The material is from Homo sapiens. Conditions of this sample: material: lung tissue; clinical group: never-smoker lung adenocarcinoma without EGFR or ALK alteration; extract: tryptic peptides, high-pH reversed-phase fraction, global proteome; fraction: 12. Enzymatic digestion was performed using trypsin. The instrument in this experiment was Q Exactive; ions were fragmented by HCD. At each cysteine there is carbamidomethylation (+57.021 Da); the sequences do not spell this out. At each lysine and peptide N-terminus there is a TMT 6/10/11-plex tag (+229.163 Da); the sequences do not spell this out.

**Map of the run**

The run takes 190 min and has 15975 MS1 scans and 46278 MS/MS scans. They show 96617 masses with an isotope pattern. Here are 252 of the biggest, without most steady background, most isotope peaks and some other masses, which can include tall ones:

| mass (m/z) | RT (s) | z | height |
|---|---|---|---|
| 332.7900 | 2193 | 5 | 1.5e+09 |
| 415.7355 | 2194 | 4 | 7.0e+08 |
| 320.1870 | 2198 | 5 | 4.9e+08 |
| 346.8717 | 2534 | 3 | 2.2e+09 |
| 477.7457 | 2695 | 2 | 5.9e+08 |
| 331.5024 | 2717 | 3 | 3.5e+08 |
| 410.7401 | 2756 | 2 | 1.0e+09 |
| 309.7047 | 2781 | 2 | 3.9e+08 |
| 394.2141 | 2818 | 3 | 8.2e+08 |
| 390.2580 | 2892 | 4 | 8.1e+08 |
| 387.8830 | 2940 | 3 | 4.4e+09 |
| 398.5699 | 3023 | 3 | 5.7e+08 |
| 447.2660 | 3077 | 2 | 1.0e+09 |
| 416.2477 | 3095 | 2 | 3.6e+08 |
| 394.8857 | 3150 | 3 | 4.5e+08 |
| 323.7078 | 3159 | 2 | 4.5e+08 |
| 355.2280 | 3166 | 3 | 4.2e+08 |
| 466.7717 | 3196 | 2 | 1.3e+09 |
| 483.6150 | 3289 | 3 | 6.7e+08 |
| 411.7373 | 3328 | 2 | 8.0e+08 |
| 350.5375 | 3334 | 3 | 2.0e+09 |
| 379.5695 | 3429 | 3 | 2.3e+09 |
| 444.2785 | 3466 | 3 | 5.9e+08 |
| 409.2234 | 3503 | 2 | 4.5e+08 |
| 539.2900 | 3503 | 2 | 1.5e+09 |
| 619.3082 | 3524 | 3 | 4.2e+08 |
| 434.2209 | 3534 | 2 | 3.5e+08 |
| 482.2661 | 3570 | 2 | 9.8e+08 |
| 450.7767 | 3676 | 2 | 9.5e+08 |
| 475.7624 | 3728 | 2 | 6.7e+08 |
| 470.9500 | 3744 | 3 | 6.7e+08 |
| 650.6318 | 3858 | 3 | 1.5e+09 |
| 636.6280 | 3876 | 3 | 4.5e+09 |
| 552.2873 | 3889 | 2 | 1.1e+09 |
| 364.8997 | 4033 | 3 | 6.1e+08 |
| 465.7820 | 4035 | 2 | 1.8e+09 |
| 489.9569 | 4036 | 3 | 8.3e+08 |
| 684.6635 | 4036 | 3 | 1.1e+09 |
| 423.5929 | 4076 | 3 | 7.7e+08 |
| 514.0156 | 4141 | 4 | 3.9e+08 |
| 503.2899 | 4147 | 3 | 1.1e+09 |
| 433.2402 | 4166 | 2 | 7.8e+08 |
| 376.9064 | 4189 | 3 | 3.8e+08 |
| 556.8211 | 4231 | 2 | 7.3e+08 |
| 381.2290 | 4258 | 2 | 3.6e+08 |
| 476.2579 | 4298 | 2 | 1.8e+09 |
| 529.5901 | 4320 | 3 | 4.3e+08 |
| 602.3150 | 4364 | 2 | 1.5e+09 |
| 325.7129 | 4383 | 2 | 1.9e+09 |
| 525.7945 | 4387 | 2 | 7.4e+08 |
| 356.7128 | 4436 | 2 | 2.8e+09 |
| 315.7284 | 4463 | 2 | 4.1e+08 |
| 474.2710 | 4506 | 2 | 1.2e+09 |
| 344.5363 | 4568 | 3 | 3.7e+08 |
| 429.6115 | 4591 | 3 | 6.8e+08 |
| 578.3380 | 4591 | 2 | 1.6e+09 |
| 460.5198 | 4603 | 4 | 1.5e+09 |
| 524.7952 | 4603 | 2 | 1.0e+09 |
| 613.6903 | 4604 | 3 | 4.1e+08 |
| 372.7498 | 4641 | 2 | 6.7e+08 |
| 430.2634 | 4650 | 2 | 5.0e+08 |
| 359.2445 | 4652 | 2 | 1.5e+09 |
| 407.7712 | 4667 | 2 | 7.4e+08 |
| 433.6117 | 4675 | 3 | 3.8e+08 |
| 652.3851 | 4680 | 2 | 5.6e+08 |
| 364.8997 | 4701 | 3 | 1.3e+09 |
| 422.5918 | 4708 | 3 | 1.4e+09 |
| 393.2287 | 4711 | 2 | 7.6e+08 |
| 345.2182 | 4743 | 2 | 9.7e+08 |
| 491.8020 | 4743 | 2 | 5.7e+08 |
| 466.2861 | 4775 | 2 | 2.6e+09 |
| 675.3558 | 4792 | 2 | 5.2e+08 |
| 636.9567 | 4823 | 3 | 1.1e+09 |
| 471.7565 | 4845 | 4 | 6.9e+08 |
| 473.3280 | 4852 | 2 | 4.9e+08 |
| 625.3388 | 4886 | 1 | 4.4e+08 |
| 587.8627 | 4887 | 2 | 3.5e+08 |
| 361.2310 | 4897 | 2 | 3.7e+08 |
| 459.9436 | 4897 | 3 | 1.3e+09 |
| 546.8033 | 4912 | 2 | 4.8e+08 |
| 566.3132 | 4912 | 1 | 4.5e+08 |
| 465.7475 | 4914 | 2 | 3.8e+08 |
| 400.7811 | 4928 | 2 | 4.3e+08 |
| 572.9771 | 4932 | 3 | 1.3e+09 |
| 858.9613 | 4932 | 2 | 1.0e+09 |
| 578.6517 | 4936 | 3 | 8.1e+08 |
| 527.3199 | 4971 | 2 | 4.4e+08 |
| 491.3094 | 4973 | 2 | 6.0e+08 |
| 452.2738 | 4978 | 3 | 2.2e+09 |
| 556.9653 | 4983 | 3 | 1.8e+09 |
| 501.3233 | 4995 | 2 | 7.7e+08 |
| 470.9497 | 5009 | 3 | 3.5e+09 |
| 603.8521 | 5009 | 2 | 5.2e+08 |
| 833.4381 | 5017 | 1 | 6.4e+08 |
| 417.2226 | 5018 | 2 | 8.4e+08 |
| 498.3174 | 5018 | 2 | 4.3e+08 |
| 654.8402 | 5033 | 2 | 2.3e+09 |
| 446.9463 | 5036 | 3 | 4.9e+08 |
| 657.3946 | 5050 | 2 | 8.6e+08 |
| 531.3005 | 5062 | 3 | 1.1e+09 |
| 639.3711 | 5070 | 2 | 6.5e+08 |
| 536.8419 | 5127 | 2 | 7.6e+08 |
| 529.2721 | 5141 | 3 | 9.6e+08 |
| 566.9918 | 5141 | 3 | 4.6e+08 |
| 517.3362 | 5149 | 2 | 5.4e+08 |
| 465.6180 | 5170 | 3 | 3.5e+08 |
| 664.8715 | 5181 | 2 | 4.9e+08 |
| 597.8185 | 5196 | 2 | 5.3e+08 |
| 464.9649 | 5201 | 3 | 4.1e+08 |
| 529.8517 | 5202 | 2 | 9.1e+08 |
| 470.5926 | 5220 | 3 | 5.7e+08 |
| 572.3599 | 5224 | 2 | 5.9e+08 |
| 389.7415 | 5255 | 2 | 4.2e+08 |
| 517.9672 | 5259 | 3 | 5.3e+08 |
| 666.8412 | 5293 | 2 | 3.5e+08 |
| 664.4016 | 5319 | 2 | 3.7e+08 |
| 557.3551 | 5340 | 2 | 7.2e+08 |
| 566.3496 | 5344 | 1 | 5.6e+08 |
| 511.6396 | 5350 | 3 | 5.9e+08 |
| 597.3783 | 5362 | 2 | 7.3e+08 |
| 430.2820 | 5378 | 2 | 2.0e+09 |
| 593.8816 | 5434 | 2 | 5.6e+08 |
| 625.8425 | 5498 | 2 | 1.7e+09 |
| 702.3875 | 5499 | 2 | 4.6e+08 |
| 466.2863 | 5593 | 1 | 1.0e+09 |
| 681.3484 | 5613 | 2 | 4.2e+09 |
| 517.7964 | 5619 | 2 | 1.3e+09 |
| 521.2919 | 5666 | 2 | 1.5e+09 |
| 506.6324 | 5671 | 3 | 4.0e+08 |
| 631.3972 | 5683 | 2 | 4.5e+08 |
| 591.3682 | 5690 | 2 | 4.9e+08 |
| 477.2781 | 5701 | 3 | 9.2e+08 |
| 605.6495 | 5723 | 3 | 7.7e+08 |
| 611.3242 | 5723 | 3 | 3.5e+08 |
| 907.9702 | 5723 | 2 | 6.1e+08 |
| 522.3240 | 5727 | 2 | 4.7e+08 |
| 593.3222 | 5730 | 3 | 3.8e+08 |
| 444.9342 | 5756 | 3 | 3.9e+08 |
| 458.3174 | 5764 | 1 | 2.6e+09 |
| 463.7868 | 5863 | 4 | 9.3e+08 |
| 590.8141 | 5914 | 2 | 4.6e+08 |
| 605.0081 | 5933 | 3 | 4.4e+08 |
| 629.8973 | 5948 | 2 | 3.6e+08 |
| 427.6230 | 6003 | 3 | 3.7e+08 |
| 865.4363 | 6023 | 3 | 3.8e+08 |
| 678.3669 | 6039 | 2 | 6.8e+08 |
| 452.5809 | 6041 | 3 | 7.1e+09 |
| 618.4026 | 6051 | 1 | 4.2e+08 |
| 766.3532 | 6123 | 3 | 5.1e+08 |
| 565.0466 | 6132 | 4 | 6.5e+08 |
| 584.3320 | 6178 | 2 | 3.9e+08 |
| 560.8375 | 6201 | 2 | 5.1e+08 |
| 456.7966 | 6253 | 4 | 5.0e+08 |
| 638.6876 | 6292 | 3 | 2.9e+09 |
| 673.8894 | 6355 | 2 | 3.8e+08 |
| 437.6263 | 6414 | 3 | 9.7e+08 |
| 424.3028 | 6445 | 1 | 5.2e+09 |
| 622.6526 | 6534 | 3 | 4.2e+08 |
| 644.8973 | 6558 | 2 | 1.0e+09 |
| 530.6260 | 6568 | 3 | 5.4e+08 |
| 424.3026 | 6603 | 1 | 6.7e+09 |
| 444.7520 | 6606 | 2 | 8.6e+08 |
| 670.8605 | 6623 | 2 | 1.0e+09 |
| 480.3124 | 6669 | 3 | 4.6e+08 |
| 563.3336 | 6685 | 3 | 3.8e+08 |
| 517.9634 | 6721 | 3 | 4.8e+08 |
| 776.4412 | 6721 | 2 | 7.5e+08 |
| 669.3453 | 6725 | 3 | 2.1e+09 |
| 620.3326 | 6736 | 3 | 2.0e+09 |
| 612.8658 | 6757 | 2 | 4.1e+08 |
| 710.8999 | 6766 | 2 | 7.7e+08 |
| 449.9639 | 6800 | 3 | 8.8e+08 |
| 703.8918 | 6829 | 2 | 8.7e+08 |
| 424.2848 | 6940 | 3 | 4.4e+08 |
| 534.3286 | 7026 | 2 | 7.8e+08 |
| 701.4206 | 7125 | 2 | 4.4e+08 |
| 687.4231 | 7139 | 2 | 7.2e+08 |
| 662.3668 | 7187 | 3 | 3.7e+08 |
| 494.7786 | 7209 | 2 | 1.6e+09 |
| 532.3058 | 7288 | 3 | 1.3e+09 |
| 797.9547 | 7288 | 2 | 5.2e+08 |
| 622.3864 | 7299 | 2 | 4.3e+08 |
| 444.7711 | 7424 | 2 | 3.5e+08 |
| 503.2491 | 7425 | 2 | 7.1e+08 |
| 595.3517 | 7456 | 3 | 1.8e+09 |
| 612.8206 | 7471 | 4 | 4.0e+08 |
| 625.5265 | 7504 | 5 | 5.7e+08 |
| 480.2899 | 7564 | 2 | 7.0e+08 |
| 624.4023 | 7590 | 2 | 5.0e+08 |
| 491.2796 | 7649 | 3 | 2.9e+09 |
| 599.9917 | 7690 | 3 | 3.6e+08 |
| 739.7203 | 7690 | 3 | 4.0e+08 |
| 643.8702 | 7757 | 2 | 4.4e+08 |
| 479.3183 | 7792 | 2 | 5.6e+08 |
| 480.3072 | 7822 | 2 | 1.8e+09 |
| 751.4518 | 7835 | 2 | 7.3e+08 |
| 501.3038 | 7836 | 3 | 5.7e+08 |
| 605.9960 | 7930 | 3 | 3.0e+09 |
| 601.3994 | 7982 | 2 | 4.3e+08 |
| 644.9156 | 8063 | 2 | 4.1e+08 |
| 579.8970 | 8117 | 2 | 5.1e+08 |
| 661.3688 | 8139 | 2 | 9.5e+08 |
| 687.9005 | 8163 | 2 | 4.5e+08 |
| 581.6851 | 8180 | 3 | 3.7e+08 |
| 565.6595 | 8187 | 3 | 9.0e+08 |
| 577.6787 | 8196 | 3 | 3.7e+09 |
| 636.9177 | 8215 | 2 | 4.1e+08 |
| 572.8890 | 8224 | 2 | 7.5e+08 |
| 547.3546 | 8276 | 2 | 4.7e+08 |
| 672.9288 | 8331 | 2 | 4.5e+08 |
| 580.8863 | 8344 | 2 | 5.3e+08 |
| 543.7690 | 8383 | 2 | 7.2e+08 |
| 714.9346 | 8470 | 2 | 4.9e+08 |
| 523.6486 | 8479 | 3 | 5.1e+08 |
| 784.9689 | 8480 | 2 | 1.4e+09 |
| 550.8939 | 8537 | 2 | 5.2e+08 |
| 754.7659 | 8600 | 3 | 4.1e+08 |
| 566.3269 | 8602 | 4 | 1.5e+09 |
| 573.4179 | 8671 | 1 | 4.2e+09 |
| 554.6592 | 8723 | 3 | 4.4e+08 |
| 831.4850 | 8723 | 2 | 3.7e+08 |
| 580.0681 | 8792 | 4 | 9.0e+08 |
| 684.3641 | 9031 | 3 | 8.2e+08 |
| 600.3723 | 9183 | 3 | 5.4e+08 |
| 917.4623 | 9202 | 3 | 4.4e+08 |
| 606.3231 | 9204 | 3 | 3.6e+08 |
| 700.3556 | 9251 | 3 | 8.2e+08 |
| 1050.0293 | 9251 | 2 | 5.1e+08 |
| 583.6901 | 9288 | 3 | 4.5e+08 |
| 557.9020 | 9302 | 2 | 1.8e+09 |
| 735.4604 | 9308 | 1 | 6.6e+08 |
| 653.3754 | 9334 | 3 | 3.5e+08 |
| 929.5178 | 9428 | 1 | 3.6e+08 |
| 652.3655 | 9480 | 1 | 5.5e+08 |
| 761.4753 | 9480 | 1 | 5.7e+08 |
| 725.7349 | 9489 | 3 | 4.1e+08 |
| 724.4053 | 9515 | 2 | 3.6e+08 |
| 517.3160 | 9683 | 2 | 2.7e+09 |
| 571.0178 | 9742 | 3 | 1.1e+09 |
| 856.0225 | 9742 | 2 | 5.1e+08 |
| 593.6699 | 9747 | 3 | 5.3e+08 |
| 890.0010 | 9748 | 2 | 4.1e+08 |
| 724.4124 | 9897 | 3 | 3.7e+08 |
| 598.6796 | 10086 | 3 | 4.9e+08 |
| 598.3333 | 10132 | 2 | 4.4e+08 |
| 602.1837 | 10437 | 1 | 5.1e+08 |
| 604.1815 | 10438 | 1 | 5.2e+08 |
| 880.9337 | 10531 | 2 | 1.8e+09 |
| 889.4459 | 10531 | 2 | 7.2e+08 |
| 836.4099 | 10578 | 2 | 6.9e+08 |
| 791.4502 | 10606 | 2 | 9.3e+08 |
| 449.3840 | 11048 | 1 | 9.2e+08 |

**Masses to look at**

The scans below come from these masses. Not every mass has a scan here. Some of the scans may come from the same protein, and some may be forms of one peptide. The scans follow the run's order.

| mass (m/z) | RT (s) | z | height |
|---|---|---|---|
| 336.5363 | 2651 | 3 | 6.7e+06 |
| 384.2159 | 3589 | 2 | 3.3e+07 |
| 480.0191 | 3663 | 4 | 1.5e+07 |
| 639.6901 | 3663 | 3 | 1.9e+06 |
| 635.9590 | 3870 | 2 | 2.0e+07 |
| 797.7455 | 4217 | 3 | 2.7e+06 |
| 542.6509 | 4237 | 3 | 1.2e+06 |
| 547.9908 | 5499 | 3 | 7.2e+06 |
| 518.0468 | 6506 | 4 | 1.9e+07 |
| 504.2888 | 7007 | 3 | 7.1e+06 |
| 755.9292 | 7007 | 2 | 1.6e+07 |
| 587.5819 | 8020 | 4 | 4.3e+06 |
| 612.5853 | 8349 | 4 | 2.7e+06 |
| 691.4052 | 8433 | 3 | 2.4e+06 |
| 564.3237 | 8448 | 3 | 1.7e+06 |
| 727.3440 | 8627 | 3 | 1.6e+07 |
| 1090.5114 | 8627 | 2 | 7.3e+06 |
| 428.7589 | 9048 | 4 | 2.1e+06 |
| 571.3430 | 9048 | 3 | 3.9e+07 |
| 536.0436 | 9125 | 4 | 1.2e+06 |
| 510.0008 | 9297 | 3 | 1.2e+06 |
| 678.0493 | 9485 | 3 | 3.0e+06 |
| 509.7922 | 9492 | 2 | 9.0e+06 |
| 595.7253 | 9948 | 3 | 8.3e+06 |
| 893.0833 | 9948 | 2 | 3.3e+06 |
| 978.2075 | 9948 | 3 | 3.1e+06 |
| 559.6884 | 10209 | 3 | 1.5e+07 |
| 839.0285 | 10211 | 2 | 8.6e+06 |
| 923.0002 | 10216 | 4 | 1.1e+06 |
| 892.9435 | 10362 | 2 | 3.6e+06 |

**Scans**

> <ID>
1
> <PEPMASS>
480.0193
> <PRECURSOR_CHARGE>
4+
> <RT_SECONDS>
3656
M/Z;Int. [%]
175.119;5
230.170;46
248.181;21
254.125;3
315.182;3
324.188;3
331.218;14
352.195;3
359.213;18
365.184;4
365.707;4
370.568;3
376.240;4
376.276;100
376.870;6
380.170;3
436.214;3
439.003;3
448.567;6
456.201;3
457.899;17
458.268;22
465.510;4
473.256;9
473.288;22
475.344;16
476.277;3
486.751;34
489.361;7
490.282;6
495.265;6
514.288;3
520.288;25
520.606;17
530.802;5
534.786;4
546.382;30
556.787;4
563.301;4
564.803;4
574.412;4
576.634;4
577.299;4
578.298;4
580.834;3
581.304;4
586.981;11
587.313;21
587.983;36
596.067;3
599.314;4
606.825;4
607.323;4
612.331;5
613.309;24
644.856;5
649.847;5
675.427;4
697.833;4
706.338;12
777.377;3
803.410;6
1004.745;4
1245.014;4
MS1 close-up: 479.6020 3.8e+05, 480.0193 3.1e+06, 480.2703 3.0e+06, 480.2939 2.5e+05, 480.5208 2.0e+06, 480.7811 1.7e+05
Assigned peaks: 230.170 whole tag | 315.182 b3++ | 331.218 a1+ | 359.213 b1+ | 376.276 y1+ | 376.870 b7+++ | 457.899 b9+++ | 473.256 b2+ | 473.288 y6++ | 486.751 b6++ | 489.361 y2+ | 520.288 y11+++ | 530.802 y7++ | 546.382 y3+ | 564.803 b7++ | 612.331 b3-NH3+ | 613.309 b8-NH3++ | 644.856 y9++ | 675.427 y4+ | 706.338 b10-NH3++
Leading candidate: ENREVDRNEGLK
Match confidence: firm
Protein: Ras-related protein Rab-18 (RAB18, Q9NP72)

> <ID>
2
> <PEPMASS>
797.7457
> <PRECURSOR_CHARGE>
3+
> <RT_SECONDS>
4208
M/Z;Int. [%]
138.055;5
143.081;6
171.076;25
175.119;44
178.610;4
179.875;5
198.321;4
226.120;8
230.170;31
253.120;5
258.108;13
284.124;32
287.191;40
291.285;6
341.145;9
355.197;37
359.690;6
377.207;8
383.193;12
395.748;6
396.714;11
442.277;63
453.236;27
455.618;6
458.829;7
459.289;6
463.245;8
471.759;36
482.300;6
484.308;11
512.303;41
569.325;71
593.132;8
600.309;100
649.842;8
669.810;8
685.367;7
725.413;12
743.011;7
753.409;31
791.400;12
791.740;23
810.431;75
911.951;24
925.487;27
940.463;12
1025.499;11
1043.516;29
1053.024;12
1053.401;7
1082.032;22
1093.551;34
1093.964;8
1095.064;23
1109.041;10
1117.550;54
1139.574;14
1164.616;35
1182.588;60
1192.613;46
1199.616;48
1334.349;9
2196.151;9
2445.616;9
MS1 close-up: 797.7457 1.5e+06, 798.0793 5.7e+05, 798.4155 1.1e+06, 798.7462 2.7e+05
Assigned peaks: 143.081 GP(+15.99)-CO internal | 171.076 GP(+15.99) internal | 175.119 y1+ | 226.120 PQ internal | 230.170 whole tag | 258.108 SGP(+15.99) internal | 284.124 GP(+15.99)P(+15.99) internal | 287.191 b1+ | 341.145 GP(+15.99)P(+15.99)G internal | 383.193 P(+15.99)P(+15.99)GV internal | 442.277 y4+ | 463.245 y9-NH3++ | 471.759 y9++ | 484.308 a3+ | 512.303 b3+ | 569.325 b4+ | 600.309 y12++ | 649.842 y13++ | 725.413 a6+ | 753.409 b6+ | 791.400 y16++ | 791.740 parent-H2O+++ | 810.431 b7+ | 911.951 y19++ | 925.487 y9-NH3+ | 940.463 y20++ | 1043.516 b21-H2O++ | 1053.024 y22++ | 1093.551 b10+ | 1164.616 a11+ | 1182.588 y12-NH3+ | 1192.613 b11+ | 1199.616 y12+
Leading candidate: GPQGPSGP(+15.99)P(+15.99)GVP(+15.99)GSP(+15.99)GSSRPGLR
Match confidence: tentative
Protein: Collagen alpha-3(IV) chain (COL4A3, Q01955), if the peptide is right

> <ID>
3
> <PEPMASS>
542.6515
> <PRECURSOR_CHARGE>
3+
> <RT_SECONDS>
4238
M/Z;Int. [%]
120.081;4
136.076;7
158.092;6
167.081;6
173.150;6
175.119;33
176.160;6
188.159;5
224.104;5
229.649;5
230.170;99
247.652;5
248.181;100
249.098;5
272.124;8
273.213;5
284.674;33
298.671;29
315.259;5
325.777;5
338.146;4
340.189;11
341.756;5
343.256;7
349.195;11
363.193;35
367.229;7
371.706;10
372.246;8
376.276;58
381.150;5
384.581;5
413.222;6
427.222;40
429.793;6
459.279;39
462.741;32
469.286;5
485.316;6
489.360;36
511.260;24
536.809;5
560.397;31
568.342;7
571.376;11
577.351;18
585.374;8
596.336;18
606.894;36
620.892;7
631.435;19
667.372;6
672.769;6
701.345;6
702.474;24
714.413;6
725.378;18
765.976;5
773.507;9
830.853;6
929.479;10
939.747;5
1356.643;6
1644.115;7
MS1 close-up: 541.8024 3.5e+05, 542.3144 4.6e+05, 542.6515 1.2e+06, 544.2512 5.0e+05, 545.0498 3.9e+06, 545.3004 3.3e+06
Assigned peaks: 230.170 whole tag | 273.213 a1+ | 298.671 b4++ | 363.193 b5++ | 372.246 b2+ | 376.276 y1+ | 427.222 b6++ | 459.279 b3+ | 462.741 b7++ | 489.360 y2+ | 560.397 y3+ | 568.342 a4+ | 596.336 b4+ | 631.435 y4+ | 702.474 y5+ | 725.378 b5+ | 773.507 y6+
Leading candidate: AASHEQAAAALK
Match confidence: firm
Protein: Disks large homolog 1 (DLG1, Q12959)

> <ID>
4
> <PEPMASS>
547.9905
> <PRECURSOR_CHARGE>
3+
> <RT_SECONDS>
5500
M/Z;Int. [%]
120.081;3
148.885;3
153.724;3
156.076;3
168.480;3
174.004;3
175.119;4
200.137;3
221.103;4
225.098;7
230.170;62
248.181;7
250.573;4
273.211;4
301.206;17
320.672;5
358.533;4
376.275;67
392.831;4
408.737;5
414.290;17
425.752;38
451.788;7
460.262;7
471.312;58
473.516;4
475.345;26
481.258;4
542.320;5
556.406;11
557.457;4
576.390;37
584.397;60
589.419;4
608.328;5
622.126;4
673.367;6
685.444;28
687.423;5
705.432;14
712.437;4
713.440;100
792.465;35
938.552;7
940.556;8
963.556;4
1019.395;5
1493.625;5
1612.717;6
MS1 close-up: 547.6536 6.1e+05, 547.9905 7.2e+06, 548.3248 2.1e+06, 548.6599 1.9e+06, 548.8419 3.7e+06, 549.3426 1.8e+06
Assigned peaks: 225.098 HS internal | 230.170 whole tag | 273.211 a1+ | 301.206 b1+ | 376.275 y1+ | 414.290 b2+ | 425.752 b6++ | 460.262 b7-H2O++ | 471.312 b3+ | 475.345 y2+ | 542.320 parent-NH3+++ | 576.390 y3+ | 584.397 b4+ | 685.444 a5+ | 687.423 y4-H2O+ | 705.432 y4+ | 713.440 b5+ | 792.465 y5+
Leading candidate: ALGLEHSETVK
Match confidence: firm
Protein: Thioredoxin domain-containing protein 5 (TXNDC5, Q8NBS9)

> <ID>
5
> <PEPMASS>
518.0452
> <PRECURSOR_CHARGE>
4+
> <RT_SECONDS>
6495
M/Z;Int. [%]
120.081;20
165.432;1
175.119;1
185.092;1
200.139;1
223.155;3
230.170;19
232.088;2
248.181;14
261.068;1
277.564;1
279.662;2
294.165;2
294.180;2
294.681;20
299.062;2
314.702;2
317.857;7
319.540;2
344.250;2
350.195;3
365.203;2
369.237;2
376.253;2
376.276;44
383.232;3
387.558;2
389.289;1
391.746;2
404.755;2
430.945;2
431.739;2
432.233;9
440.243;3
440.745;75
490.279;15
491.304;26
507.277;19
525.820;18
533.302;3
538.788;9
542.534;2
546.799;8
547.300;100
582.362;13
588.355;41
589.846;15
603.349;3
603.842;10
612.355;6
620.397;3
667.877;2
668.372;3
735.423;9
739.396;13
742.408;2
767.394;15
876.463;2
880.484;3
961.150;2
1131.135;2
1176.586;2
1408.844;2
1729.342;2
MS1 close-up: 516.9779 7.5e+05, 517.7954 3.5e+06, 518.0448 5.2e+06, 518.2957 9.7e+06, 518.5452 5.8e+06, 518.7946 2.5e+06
Assigned peaks: 120.081 Imm-F | 230.170 whole tag | 294.165 b5+++ | 294.681 y3++ | 314.702 b3++ | 365.203 b7+++ | 376.276 y1+ | 383.232 b4++ | 431.739 b5-H2O++ | 432.233 b5-NH3++ | 440.745 b5++ | 490.279 b6++ | 491.304 y2+ | 538.788 b7-NH3++ | 547.300 b7++ | 588.355 y3+ | 603.842 b8++ | 667.877 b9++ | 735.423 y4+ | 880.484 b5+
Leading candidate: RLEHDVNIQFPDK
Match confidence: firm
Protein: Vigilin (HDLBP, Q00341)

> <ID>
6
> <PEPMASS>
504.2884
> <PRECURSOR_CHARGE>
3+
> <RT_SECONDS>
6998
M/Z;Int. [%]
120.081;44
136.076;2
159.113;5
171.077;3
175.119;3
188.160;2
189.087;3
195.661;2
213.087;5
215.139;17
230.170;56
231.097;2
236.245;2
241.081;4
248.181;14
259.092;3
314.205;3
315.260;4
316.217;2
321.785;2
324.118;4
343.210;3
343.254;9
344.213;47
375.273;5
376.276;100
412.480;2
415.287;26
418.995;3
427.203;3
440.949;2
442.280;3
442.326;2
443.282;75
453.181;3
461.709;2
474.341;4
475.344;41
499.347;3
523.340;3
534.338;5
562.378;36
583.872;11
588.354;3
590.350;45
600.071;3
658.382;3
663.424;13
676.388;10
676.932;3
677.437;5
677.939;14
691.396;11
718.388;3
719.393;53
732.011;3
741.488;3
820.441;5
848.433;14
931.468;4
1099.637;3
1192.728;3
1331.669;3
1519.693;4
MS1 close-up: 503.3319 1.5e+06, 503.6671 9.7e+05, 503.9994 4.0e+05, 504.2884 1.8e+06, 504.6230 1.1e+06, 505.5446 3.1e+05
Assigned peaks: 120.081 Imm-F | 171.077 TS-H2O internal | 189.087 TS internal | 213.087 ET-H2O internal | 230.170 whole tag | 231.097 ET internal | 241.081 EE-H2O internal | 259.092 EE internal | 316.217 a1+ | 344.213 b1+ | 376.276 y1+ | 415.287 a2+ | 443.282 b2+ | 475.344 y2+ | 562.378 y3+ | 590.350 b3+ | 663.424 y4+ | 691.396 a4+ | 719.393 b4+ | 820.441 a5+ | 848.433 b5+ | 931.468 b6-H2O+
Leading candidate: NVFEETSVK
Match confidence: firm
Protein: Epidermal growth factor receptor substrate 15 (EPS15, P42566)

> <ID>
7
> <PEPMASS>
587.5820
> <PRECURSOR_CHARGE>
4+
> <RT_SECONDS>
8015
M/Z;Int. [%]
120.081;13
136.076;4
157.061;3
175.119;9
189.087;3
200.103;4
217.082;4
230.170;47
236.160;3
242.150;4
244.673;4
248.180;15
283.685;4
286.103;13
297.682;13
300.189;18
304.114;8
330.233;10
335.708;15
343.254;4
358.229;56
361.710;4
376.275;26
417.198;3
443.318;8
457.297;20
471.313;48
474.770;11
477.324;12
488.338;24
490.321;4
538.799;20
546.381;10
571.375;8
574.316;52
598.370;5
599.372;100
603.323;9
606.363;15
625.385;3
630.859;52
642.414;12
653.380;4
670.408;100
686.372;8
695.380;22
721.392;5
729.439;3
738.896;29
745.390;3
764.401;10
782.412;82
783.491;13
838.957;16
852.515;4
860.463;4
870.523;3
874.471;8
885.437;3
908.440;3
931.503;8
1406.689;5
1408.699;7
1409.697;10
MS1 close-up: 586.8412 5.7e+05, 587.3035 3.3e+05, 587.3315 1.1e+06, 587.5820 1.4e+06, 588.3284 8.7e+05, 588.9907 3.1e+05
Assigned peaks: 189.087 SE-CO internal | 200.103 QA internal | 217.082 SE internal | 230.170 whole tag | 242.150 LQ internal | 286.103 SSE-H2O internal | 304.114 SSE internal | 330.233 a1+ | 358.229 b1+ | 376.275 y1+ | 417.198 LSSE internal | 443.318 a2+ | 471.313 b2+ | 474.770 y6++ | 477.324 y2+ | 538.799 y7++ | 571.375 a3+ | 574.316 y8++ | 599.372 b3+ | 606.363 y3+ | 630.859 y9++ | 642.414 a4+ | 653.380 b4-NH3+ | 670.408 b4+ | 686.372 y10-H2O++ | 695.380 y10++ | 721.392 y4+ | 738.896 y11++ | 782.412 y12++ | 783.491 b5+ | 838.957 y13++ | 852.515 b6-H2O+ | 860.463 y5-NH3+ | 870.523 b6+ | 874.471 y14++ | 931.503 y6-NH3+
Leading candidate: QLQALSSELAQARDETK selected as M+1
Match confidence: firm
Protein: Radixin (RDX, P35241)

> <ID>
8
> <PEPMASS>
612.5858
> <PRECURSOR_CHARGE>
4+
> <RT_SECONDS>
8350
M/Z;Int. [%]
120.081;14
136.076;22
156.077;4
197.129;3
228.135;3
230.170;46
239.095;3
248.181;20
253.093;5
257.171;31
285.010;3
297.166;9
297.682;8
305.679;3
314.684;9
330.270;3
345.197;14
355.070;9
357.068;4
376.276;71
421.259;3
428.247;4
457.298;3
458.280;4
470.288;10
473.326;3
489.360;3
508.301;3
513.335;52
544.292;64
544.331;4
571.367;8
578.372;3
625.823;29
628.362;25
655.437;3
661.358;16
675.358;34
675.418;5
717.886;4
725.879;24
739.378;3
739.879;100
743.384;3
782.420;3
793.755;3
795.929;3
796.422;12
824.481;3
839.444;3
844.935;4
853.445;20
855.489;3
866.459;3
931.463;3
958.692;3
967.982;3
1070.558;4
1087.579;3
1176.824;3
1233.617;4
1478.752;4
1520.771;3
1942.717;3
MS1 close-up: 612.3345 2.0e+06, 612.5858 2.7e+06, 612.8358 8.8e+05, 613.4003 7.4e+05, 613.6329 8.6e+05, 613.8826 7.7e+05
Assigned peaks: 136.076 Imm-Y | 228.135 IN internal | 230.170 whole tag | 253.093 DH internal | 257.171 y2++ | 305.679 y3-H2O++ | 314.684 y3++ | 345.197 b1+ | 376.276 y1+ | 421.259 b5++ | 428.247 y5++ | 458.280 b2+ | 513.335 y2+ | 544.292 b7++ | 571.367 b3+ | 625.823 b8++ | 628.362 y3+ | 675.358 b9++ | 739.879 b10++ | 796.422 b11++ | 824.481 b5-NH3+ | 844.935 b12-NH3++ | 853.445 b12++ | 855.489 y5+ | 1070.558 b7-NH3+ | 1087.579 b7+ | 1233.617 b8-NH3+ | 1478.752 b10+
Leading candidate: DLINRMDYVEINIDHK selected as M+1
Match confidence: firm
Protein: Vigilin (HDLBP, Q00341)

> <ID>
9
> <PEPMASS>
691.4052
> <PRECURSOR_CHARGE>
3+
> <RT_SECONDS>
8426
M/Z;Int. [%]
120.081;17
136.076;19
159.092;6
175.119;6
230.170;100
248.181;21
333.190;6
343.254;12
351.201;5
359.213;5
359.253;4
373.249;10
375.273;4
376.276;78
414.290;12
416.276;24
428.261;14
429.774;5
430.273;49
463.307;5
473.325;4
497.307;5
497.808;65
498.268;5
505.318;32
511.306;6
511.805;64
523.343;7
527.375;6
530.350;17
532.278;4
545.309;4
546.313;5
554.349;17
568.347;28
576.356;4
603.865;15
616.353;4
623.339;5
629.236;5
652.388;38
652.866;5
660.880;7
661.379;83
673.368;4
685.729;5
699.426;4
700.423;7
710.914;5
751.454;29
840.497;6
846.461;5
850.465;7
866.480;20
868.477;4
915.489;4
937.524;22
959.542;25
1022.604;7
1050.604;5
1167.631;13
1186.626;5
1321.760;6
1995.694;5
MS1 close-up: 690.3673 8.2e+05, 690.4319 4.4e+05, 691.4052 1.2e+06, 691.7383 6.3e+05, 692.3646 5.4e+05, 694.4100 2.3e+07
Assigned peaks: 120.081 Imm-F | 136.076 Imm-Y | 230.170 whole tag | 359.253 y1-NH3+ | 373.249 b3++ | 376.276 y1+ | 430.273 b4++ | 505.318 y2+ | 511.805 b5++ | 568.347 b6++ | 603.865 b7++ | 652.388 y3+ | 652.866 b8-NH3++ | 661.379 b8++ | 685.729 parent-NH3+++ | 710.914 b9++ | 751.454 y4+ | 866.480 y5+ | 937.524 y6+ | 1022.604 b5+ | 1050.604 y7+ | 1321.760 b8+
Leading candidate: KGTNYLADVFEK
Match confidence: firm
Protein: Protein S100-A7 (S100A7, P31151)

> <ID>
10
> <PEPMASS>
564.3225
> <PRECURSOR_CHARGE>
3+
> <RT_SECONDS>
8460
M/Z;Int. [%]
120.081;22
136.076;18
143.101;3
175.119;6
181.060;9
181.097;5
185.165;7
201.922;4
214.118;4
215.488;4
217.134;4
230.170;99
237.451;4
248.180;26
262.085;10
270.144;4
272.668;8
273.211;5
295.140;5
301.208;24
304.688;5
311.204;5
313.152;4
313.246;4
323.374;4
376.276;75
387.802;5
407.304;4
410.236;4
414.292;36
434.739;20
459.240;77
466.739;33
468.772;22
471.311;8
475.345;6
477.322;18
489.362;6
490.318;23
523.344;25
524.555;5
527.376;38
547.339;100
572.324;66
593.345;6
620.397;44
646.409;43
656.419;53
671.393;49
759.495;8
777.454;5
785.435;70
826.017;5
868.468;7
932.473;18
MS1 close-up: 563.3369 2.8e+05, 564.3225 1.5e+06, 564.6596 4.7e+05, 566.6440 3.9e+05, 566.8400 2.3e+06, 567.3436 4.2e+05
Assigned peaks: 214.118 VN internal | 230.170 whole tag | 262.085 NM(+15.99) internal | 376.276 y1+ | 459.240 b2+ | 490.318 y2+ | 547.339 y3+ | 572.324 b3+ | 646.409 y4+ | 671.393 b4+ | 759.495 y5+ | 785.435 b5+ | 868.468 b6-CH4SO+ | 932.473 b6+
Leading candidate: NDIVNM(+15.99)LVGNK
Match confidence: firm
Protein: Ras-related protein Rab-18 (RAB18, Q9NP72)

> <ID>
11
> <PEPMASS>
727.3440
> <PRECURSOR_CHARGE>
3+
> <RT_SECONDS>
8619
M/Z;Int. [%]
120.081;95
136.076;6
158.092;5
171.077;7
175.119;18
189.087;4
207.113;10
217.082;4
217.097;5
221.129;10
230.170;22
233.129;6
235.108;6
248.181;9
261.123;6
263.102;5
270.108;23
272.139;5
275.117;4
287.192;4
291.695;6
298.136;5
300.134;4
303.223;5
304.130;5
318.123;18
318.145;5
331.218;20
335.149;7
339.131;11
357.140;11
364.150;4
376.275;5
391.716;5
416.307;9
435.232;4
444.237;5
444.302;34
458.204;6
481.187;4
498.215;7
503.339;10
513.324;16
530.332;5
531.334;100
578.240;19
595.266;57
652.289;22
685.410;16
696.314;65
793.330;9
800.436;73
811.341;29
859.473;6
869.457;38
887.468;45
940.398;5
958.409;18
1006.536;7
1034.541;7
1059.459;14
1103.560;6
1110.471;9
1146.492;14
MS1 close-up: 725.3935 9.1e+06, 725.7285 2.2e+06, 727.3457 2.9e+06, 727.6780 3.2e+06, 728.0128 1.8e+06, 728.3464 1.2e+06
Assigned peaks: 120.081 Imm-F | 136.076 Imm-Y | 158.092 y1-NH3+ | 171.077 ST-H2O internal | 175.119 y1+ | 189.087 ST internal | 207.113 SF-CO internal | 217.082 DT internal | 217.097 SF-H2O internal | 230.170 whole tag | 233.129 PY-CO internal | 235.108 SF internal | 261.123 PY internal | 263.102 FD internal | 270.108 PGD internal | 298.136 y4++ | 303.223 a1+ | 318.123 y2-NH3+ | 331.218 b1+ | 335.149 y2+ | 357.140 SPGD internal | 364.150 TFD internal | 416.307 a2+ | 444.302 b2+ | 481.187 y3-NH3+ | 498.215 y3+ | 503.339 a3+ | 513.324 b3-H2O+ | 531.334 b3+ | 578.240 y4-NH3+ | 595.266 y4+ | 685.410 b5+ | 696.314 y5+ | 793.330 y6-H2O+ | 800.436 b6+ | 811.341 y6+ | 859.473 a7+ | 869.457 b7-H2O+ | 887.468 b7+ | 940.398 y7-H2O+ | 958.409 y7+ | 1006.536 a8+ | 1034.541 b8+ | 1059.459 y8+ | 1103.560 b9-H2O+ | 1146.492 y9+
Leading candidate: TLSPGDSFSTFDTPYCR
Match confidence: firm
Protein: Omega-amidase NIT2 (NIT2, Q9NQR4)

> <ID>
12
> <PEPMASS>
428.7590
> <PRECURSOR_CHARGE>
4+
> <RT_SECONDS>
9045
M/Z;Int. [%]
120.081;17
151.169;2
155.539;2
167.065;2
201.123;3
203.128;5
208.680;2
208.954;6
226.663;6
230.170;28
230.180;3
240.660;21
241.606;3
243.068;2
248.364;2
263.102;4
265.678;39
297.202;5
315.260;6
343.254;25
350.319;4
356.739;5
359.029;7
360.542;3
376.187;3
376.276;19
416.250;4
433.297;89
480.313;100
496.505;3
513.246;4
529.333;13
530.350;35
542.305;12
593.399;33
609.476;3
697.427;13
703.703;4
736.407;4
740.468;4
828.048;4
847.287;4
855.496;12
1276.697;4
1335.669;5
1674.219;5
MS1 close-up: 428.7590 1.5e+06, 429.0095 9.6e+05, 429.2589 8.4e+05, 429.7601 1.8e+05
Assigned peaks: 120.081 Imm-F | 230.170 whole tag | 240.660 b2++ | 263.102 FD internal | 265.678 y3++ | 297.202 b3++ | 315.260 a1+ | 343.254 b1+ | 376.187 LFD internal | 376.276 y1+ | 433.297 y2+ | 480.313 b2+ | 513.246 HLFD internal | 530.350 y3+ | 542.305 b7++ | 593.399 b3+ | 740.468 b4+ | 855.496 b5+
Leading candidate: IHLFDIDVPGK
Match confidence: firm
Protein: Omega-amidase NIT2 (NIT2, Q9NQR4)

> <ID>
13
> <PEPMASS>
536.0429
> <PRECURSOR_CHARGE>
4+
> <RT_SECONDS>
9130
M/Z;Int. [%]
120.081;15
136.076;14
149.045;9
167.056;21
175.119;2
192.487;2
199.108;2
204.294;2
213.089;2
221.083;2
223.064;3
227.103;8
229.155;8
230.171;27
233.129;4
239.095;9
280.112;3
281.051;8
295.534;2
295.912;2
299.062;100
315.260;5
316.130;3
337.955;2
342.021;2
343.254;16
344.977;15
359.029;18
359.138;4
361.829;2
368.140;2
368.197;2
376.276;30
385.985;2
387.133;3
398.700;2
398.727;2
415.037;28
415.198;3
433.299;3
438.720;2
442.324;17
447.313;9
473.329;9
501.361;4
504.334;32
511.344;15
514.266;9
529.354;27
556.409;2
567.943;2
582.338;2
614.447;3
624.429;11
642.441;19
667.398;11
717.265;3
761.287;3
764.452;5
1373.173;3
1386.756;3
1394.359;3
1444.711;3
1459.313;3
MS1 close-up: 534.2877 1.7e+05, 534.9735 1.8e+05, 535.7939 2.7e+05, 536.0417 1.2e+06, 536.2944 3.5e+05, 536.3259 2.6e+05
Assigned peaks: 120.081 Imm-F | 136.076 Imm-Y | 230.171 whole tag | 315.260 a1+ | 343.254 b1+ | 376.276 y1+ | 387.133 PEC internal | 442.324 b2+ | 447.313 y2+ | 501.361 a3+ | 504.334 y3+ | 511.344 b3-H2O+ | 529.354 b3+ | 614.447 a4+ | 624.429 b4-H2O+ | 642.441 b4+ | 667.398 y4+ | 764.452 y5+
Leading candidate: IVSLPECFNSPYGAK selected as M+1
Match confidence: good
Protein: Omega-amidase NIT2 (NIT2, Q9NQR4)

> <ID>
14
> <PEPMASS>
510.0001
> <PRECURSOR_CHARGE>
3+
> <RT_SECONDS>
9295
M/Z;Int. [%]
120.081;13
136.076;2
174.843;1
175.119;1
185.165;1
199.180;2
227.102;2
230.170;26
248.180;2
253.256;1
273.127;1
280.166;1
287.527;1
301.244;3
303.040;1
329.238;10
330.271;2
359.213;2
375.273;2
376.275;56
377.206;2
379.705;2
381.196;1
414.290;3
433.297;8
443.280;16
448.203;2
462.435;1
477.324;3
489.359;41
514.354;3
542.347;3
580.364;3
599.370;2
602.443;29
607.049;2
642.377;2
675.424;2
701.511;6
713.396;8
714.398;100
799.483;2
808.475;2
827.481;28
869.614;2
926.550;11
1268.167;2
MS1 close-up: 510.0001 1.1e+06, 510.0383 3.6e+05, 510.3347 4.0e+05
Assigned peaks: 230.170 whole tag | 301.244 a1+ | 329.238 b1+ | 376.275 y1+ | 443.280 b2+ | 489.359 y2+ | 514.354 a3+ | 542.347 b3+ | 599.370 b4+ | 602.443 y3+ | 701.511 y4+ | 714.398 b5+ | 799.483 a6+ | 827.481 b6+ | 926.550 b7+
Leading candidate: VNVGDIVIIK
Match confidence: firm
Protein: Isoform 3 of Phospholipid-transporting ATPase IA (ATP8A1, Q9Y2Q0-3)

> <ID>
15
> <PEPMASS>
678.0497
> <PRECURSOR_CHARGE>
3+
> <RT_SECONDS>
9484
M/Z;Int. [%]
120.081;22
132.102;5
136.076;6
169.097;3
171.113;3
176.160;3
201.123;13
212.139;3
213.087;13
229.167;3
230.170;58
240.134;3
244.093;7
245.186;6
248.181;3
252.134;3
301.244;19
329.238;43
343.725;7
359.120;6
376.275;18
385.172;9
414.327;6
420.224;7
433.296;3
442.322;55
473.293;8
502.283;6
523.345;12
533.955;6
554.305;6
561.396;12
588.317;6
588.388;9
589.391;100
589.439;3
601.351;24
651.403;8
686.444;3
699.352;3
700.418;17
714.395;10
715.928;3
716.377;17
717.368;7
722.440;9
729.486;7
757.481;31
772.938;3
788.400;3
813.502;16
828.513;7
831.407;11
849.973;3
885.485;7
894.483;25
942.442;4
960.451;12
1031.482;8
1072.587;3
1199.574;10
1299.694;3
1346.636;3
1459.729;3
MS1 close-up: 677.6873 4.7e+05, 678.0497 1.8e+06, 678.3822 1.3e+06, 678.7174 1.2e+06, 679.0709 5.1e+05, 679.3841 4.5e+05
Assigned peaks: 120.081 Imm-F | 132.102 y1+ | 169.097 PA internal | 230.170 whole tag | 240.134 PAA internal | 244.093 DQ internal | 245.186 y2+ | 301.244 a1+ | 329.238 b1+ | 359.120 DQD internal | 414.327 a2+ | 442.322 b2+ | 473.293 DK internal | 561.396 a3+ | 588.317 DKD internal | 589.391 b3+ | 601.351 KDQ internal | 686.444 b4+ | 716.377 DKDQ internal | 729.486 a5+ | 757.481 b5+ | 772.938 b10++ | 828.513 b6+ | 885.485 b12-H2O++ | 894.483 b12++ | 1072.587 b8+
Leading candidate: VIFPAAEDKDQDLI
Match confidence: firm
Protein: Vigilin (HDLBP, Q00341)

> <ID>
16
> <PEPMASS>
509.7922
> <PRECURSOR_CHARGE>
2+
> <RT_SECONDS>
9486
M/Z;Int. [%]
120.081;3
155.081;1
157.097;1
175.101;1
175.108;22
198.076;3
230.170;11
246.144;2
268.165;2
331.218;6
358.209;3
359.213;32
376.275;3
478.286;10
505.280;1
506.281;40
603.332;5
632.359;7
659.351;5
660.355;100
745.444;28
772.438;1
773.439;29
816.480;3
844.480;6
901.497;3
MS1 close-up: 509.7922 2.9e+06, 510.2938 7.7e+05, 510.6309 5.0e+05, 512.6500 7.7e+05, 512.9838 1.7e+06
Assigned peaks: 120.081 Imm-F | 155.081 PG internal | 157.097 y2-H2O+ | 175.108 y2+ | 230.170 whole tag | 246.144 y3+ | 268.165 PGL internal | 331.218 a1+ | 359.213 b1+ | 478.286 a2+ | 506.281 b2+ | 603.332 b3+ | 632.359 a4+ | 660.355 b4+ | 745.444 a5+ | 773.439 b5+ | 816.480 a6+ | 844.480 b6+ | 901.497 b7+
Leading candidate: EFPGLAGV
Match confidence: firm
Protein: Thioredoxin domain-containing protein 5 (TXNDC5, Q8NBS9)

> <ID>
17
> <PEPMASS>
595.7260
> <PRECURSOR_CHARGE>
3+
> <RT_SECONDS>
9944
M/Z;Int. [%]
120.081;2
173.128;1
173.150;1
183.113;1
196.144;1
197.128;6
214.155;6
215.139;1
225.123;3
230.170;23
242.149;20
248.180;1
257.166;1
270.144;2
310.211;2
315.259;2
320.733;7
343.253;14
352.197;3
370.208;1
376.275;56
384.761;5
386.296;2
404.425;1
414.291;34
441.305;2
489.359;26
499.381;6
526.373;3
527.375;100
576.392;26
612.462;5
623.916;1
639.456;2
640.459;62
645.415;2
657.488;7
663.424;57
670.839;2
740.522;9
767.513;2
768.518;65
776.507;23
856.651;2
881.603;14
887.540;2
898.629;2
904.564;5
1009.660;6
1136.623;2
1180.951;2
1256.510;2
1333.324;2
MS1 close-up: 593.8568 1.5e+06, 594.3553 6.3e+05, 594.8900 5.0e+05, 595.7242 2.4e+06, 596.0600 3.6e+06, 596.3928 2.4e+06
Assigned peaks: 214.155 IQ-CO internal | 230.170 whole tag | 242.149 IQ internal | 315.259 a1+ | 343.253 b1+ | 370.208 QLQ internal | 376.275 y1+ | 386.296 a2+ | 414.291 b2+ | 489.359 y2+ | 499.381 a3+ | 527.375 b3+ | 576.392 y3+ | 612.462 a4+ | 640.459 b4+ | 645.415 y4-H2O+ | 663.424 y4+ | 740.522 a5+ | 768.518 b5+ | 776.507 y5+ | 881.603 b6+ | 887.540 y6-NH3+ | 904.564 y6+ | 1009.660 b7+
Leading candidate: LALIQLQISSIK
Match confidence: firm
Protein: Omega-amidase NIT2 (NIT2, Q9NQR4)

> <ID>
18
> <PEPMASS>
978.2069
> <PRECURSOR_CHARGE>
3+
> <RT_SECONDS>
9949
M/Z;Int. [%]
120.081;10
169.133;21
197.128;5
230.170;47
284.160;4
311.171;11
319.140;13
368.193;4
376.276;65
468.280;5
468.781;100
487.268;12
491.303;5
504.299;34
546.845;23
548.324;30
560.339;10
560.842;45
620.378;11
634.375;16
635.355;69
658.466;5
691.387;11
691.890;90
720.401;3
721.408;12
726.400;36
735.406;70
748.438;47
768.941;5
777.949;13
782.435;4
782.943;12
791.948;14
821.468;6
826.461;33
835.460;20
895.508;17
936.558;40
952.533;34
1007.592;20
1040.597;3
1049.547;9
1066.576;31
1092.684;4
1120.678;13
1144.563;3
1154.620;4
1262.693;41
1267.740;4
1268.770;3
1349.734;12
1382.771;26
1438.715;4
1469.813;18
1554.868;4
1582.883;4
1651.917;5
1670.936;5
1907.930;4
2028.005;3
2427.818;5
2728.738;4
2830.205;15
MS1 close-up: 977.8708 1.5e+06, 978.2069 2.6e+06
Assigned peaks: 120.081 Imm-F | 169.133 PV-CO internal | 197.128 PV internal | 230.170 whole tag | 284.160 SPV internal | 311.171 PVN internal | 319.140 NGF internal | 368.193 PVNG internal | 376.276 y1+ | 468.781 b4++ | 491.303 y2+ | 504.299 b5++ | 548.324 y3+ | 560.842 b6++ | 634.375 b7++ | 635.355 y4+ | 658.466 b2+ | 691.890 b8++ | 726.400 b9-H2O++ | 735.406 b9++ | 748.438 y5+ | 782.943 b10-H2O++ | 791.948 b10++ | 826.461 b11-H2O++ | 835.460 b11++ | 895.508 y6+ | 936.558 b4+ | 952.533 y7+ | 1007.592 b5+ | 1049.547 y8-NH3+ | 1066.576 y8+ | 1092.684 a6+ | 1120.678 b6+ | 1262.693 y10+ | 1267.740 b7+ | 1349.734 y11+ | 1382.771 b8+ | 1469.813 b9+ | 1582.883 b10+ | 1651.917 b11-H2O+
Leading candidate: AKYDAIFDSLSPVNGFLSGDK selected as M+1
Match confidence: firm
Protein: Epidermal growth factor receptor substrate 15 (EPS15, P42566)

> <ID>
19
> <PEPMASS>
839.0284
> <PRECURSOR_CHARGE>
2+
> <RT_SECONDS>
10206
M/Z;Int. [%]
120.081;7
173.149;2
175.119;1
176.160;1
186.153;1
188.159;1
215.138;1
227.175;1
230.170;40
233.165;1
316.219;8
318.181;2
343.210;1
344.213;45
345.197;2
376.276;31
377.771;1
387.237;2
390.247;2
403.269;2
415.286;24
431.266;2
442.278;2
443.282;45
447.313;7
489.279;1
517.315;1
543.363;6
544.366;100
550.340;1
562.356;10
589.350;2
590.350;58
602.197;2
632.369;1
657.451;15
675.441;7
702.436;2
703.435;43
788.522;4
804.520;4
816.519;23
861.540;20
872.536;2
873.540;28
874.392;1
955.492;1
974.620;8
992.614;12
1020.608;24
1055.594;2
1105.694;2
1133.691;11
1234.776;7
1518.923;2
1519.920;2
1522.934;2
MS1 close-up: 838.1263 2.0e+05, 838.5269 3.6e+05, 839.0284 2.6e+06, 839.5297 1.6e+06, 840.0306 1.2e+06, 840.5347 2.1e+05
Assigned peaks: 120.081 Imm-F | 227.175 LL internal | 230.170 whole tag | 316.219 a1+ | 318.181 LGF internal | 344.213 b1+ | 376.276 y1+ | 415.286 a2+ | 431.266 FLLG internal | 443.282 b2+ | 447.313 y2+ | 544.366 y3+ | 562.356 a3+ | 590.350 b3+ | 657.451 y4+ | 675.441 a4+ | 703.435 b4+ | 788.522 a5+ | 804.520 y5+ | 816.519 b5+ | 861.540 y6+ | 873.540 b6+ | 974.620 y7+ | 992.614 a7+ | 1020.608 b7+ | 1105.694 a8+ | 1133.691 b8+ | 1234.776 y9+
Leading candidate: NVFLLGFIPAK
Match confidence: firm
Protein: Regulator of nonsense transcripts 1 (UPF1, Q92900)

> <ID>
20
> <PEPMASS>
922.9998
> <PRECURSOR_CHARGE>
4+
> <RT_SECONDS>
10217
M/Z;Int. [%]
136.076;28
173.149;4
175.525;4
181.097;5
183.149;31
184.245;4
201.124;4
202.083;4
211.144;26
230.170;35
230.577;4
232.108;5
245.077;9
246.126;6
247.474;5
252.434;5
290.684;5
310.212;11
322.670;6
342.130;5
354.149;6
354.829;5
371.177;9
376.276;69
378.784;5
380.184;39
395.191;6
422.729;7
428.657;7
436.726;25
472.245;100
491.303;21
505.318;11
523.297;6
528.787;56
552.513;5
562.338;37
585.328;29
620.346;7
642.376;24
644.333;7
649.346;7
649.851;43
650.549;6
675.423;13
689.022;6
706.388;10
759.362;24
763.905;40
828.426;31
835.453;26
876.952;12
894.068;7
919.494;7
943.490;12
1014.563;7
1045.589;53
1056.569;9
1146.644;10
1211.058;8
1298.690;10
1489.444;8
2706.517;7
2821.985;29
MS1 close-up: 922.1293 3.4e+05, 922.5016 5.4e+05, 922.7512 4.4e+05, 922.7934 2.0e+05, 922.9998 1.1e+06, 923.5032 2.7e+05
Assigned peaks: 136.076 Imm-Y | 183.149 PL-CO internal | 201.124 VT internal | 202.083 NS internal | 211.144 PL internal | 230.170 whole tag | 245.077 DE internal | 310.212 PLV internal | 322.670 b3++ | 342.130 DEP internal | 371.177 b4-H2O++ | 376.276 y1+ | 380.184 b4++ | 436.726 b5++ | 472.245 b6++ | 491.303 y2+ | 523.297 y7++ | 528.787 b7++ | 562.338 y3+ | 585.328 b8++ | 644.333 b3+ | 649.851 b9++ | 675.423 y4+ | 706.388 b10++ | 759.362 b4+ | 763.905 b11++ | 828.426 b12++ | 835.453 y5+ | 876.952 b13++ | 943.490 b6+ | 1045.589 y7+ | 1056.569 b7+ | 1146.644 y8+ | 1298.690 b9+
Leading candidate: YNHDIALLELDEPLVLNSYVTPICIADK selected as M+2
Match confidence: good
Alternative assignments: YNHDIALLELDEPLVLN(+0.98)SYVTPICIADK selected as M+1 (speculative)
Either deamidation, or the instrument picked a heavier isotope.
Protein: Coagulation factor IX (F9, P00740)

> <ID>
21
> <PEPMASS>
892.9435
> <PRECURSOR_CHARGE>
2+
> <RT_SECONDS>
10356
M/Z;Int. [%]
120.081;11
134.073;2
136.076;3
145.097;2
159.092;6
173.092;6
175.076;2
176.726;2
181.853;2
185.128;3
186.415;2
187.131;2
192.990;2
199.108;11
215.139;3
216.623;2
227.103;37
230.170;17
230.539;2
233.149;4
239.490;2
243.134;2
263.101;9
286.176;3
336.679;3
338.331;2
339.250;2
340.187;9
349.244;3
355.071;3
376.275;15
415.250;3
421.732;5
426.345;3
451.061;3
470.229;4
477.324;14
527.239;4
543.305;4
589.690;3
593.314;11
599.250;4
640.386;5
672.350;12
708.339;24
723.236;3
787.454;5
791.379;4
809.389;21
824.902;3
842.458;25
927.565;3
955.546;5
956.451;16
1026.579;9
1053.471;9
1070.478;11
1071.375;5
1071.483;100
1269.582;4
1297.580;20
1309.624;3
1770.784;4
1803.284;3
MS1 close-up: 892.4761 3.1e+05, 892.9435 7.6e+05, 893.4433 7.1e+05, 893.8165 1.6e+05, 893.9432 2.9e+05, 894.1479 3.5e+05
Assigned peaks: 120.081 Imm-F | 145.097 AT-CO internal | 173.092 AT internal | 185.128 LA internal | 199.108 PE-CO internal | 215.139 y2-H2O+ | 227.103 PE internal | 230.170 whole tag | 233.149 y2+ | 243.134 EL internal | 263.101 FD internal | 286.176 y3-H2O+ | 340.187 PEL internal | 349.244 a1+ | 593.314 b3+ | 708.339 b4+ | 791.379 b5-H2O+ | 809.389 b5+ | 956.451 b6+ | 1053.471 b7-H2O+ | 1071.483 b7+ | 1269.582 a9+ | 1297.580 b9+
Leading candidate: FTDDTFDPELAATI
Match confidence: firm
Protein: Ras-related protein Rab-18 (RAB18, Q9NP72)

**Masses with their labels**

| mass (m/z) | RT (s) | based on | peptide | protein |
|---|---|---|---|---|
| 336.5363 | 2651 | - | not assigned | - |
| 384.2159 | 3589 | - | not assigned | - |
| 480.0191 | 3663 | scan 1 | ENREVDRNEGLK | RAB18 |
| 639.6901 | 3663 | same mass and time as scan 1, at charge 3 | ENREVDRNEGLK | RAB18 |
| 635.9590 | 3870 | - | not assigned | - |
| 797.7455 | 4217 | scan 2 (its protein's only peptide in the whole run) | GPQGPSGP(+15.99)P(+15.99)GVP(+15.99)GSP(+15.99)GSSRPGLR (only a guess) | COL4A3, if the peptide is right (rests on one peptide) |
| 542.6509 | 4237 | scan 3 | AASHEQAAAALK | DLG1 |
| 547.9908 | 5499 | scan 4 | ALGLEHSETVK | TXNDC5 |
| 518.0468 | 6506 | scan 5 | RLEHDVNIQFPDK | HDLBP |
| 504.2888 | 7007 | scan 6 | NVFEETSVK | EPS15 |
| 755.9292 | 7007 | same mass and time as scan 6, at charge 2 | NVFEETSVK | EPS15 |
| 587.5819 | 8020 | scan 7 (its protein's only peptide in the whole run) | QLQALSSELAQARDETK selected as M+1 | RDX (rests on one peptide) |
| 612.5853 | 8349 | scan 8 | DLINRMDYVEINIDHK selected as M+1 | HDLBP |
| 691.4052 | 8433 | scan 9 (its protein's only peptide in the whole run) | KGTNYLADVFEK | S100A7 (rests on one peptide) |
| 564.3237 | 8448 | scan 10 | NDIVNM(+15.99)LVGNK | RAB18 |
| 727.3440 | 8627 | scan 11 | TLSPGDSFSTFDTPYCR | NIT2 |
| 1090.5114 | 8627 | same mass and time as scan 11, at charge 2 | TLSPGDSFSTFDTPYCR | NIT2 |
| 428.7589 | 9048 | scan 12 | IHLFDIDVPGK | NIT2 |
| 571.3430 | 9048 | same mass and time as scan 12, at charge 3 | IHLFDIDVPGK | NIT2 |
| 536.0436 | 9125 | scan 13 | IVSLPECFNSPYGAK selected as M+1 | NIT2 |
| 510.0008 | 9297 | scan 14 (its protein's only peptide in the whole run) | VNVGDIVIIK | ATP8A1 (rests on one peptide) |
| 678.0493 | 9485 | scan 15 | VIFPAAEDKDQDLI | HDLBP |
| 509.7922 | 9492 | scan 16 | EFPGLAGV | TXNDC5 |
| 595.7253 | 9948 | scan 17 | LALIQLQISSIK | NIT2 |
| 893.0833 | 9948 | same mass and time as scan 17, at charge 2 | LALIQLQISSIK | NIT2 |
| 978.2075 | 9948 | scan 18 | AKYDAIFDSLSPVNGFLSGDK selected as M+1 | EPS15 |
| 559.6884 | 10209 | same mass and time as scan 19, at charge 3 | NVFLLGFIPAK | UPF1 |
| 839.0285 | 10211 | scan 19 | NVFLLGFIPAK | UPF1 |
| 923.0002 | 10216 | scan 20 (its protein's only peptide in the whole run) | YNHDIALLELDEPLVLNSYVTPICIADK selected as M+2 | F9 (rests on one peptide) |
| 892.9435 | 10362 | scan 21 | FTDDTFDPELAATI | RAB18 |

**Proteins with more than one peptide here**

- Scans 1, 10 and 21: 3 peptides of Ras-related protein Rab-18 (RAB18, Q9NP72). These scans cover residues 28-41, 113-123 and 127-138 of its 206 residues.
- Scans 4 and 16: 2 peptides of Thioredoxin domain-containing protein 5 (TXNDC5, Q8NBS9). These scans cover residues 231-241 and 367-374 of its 432 residues.
- Scans 5, 8 and 15: 3 peptides of Vigilin (HDLBP, Q00341). These scans cover residues 430-445, 761-774 and 1079-1091 of its 1268 residues.
- Scans 6 and 18: 2 peptides of Epidermal growth factor receptor substrate 15 (EPS15, P42566). These scans cover residues 130-150 and 755-763 of its 896 residues.
- Scans 11, 12, 13 and 17: 4 peptides of Omega-amidase NIT2 (NIT2, Q9NQR4). These scans cover residues 6-17, 38-52, 113-123 and 131-147 of its 276 residues.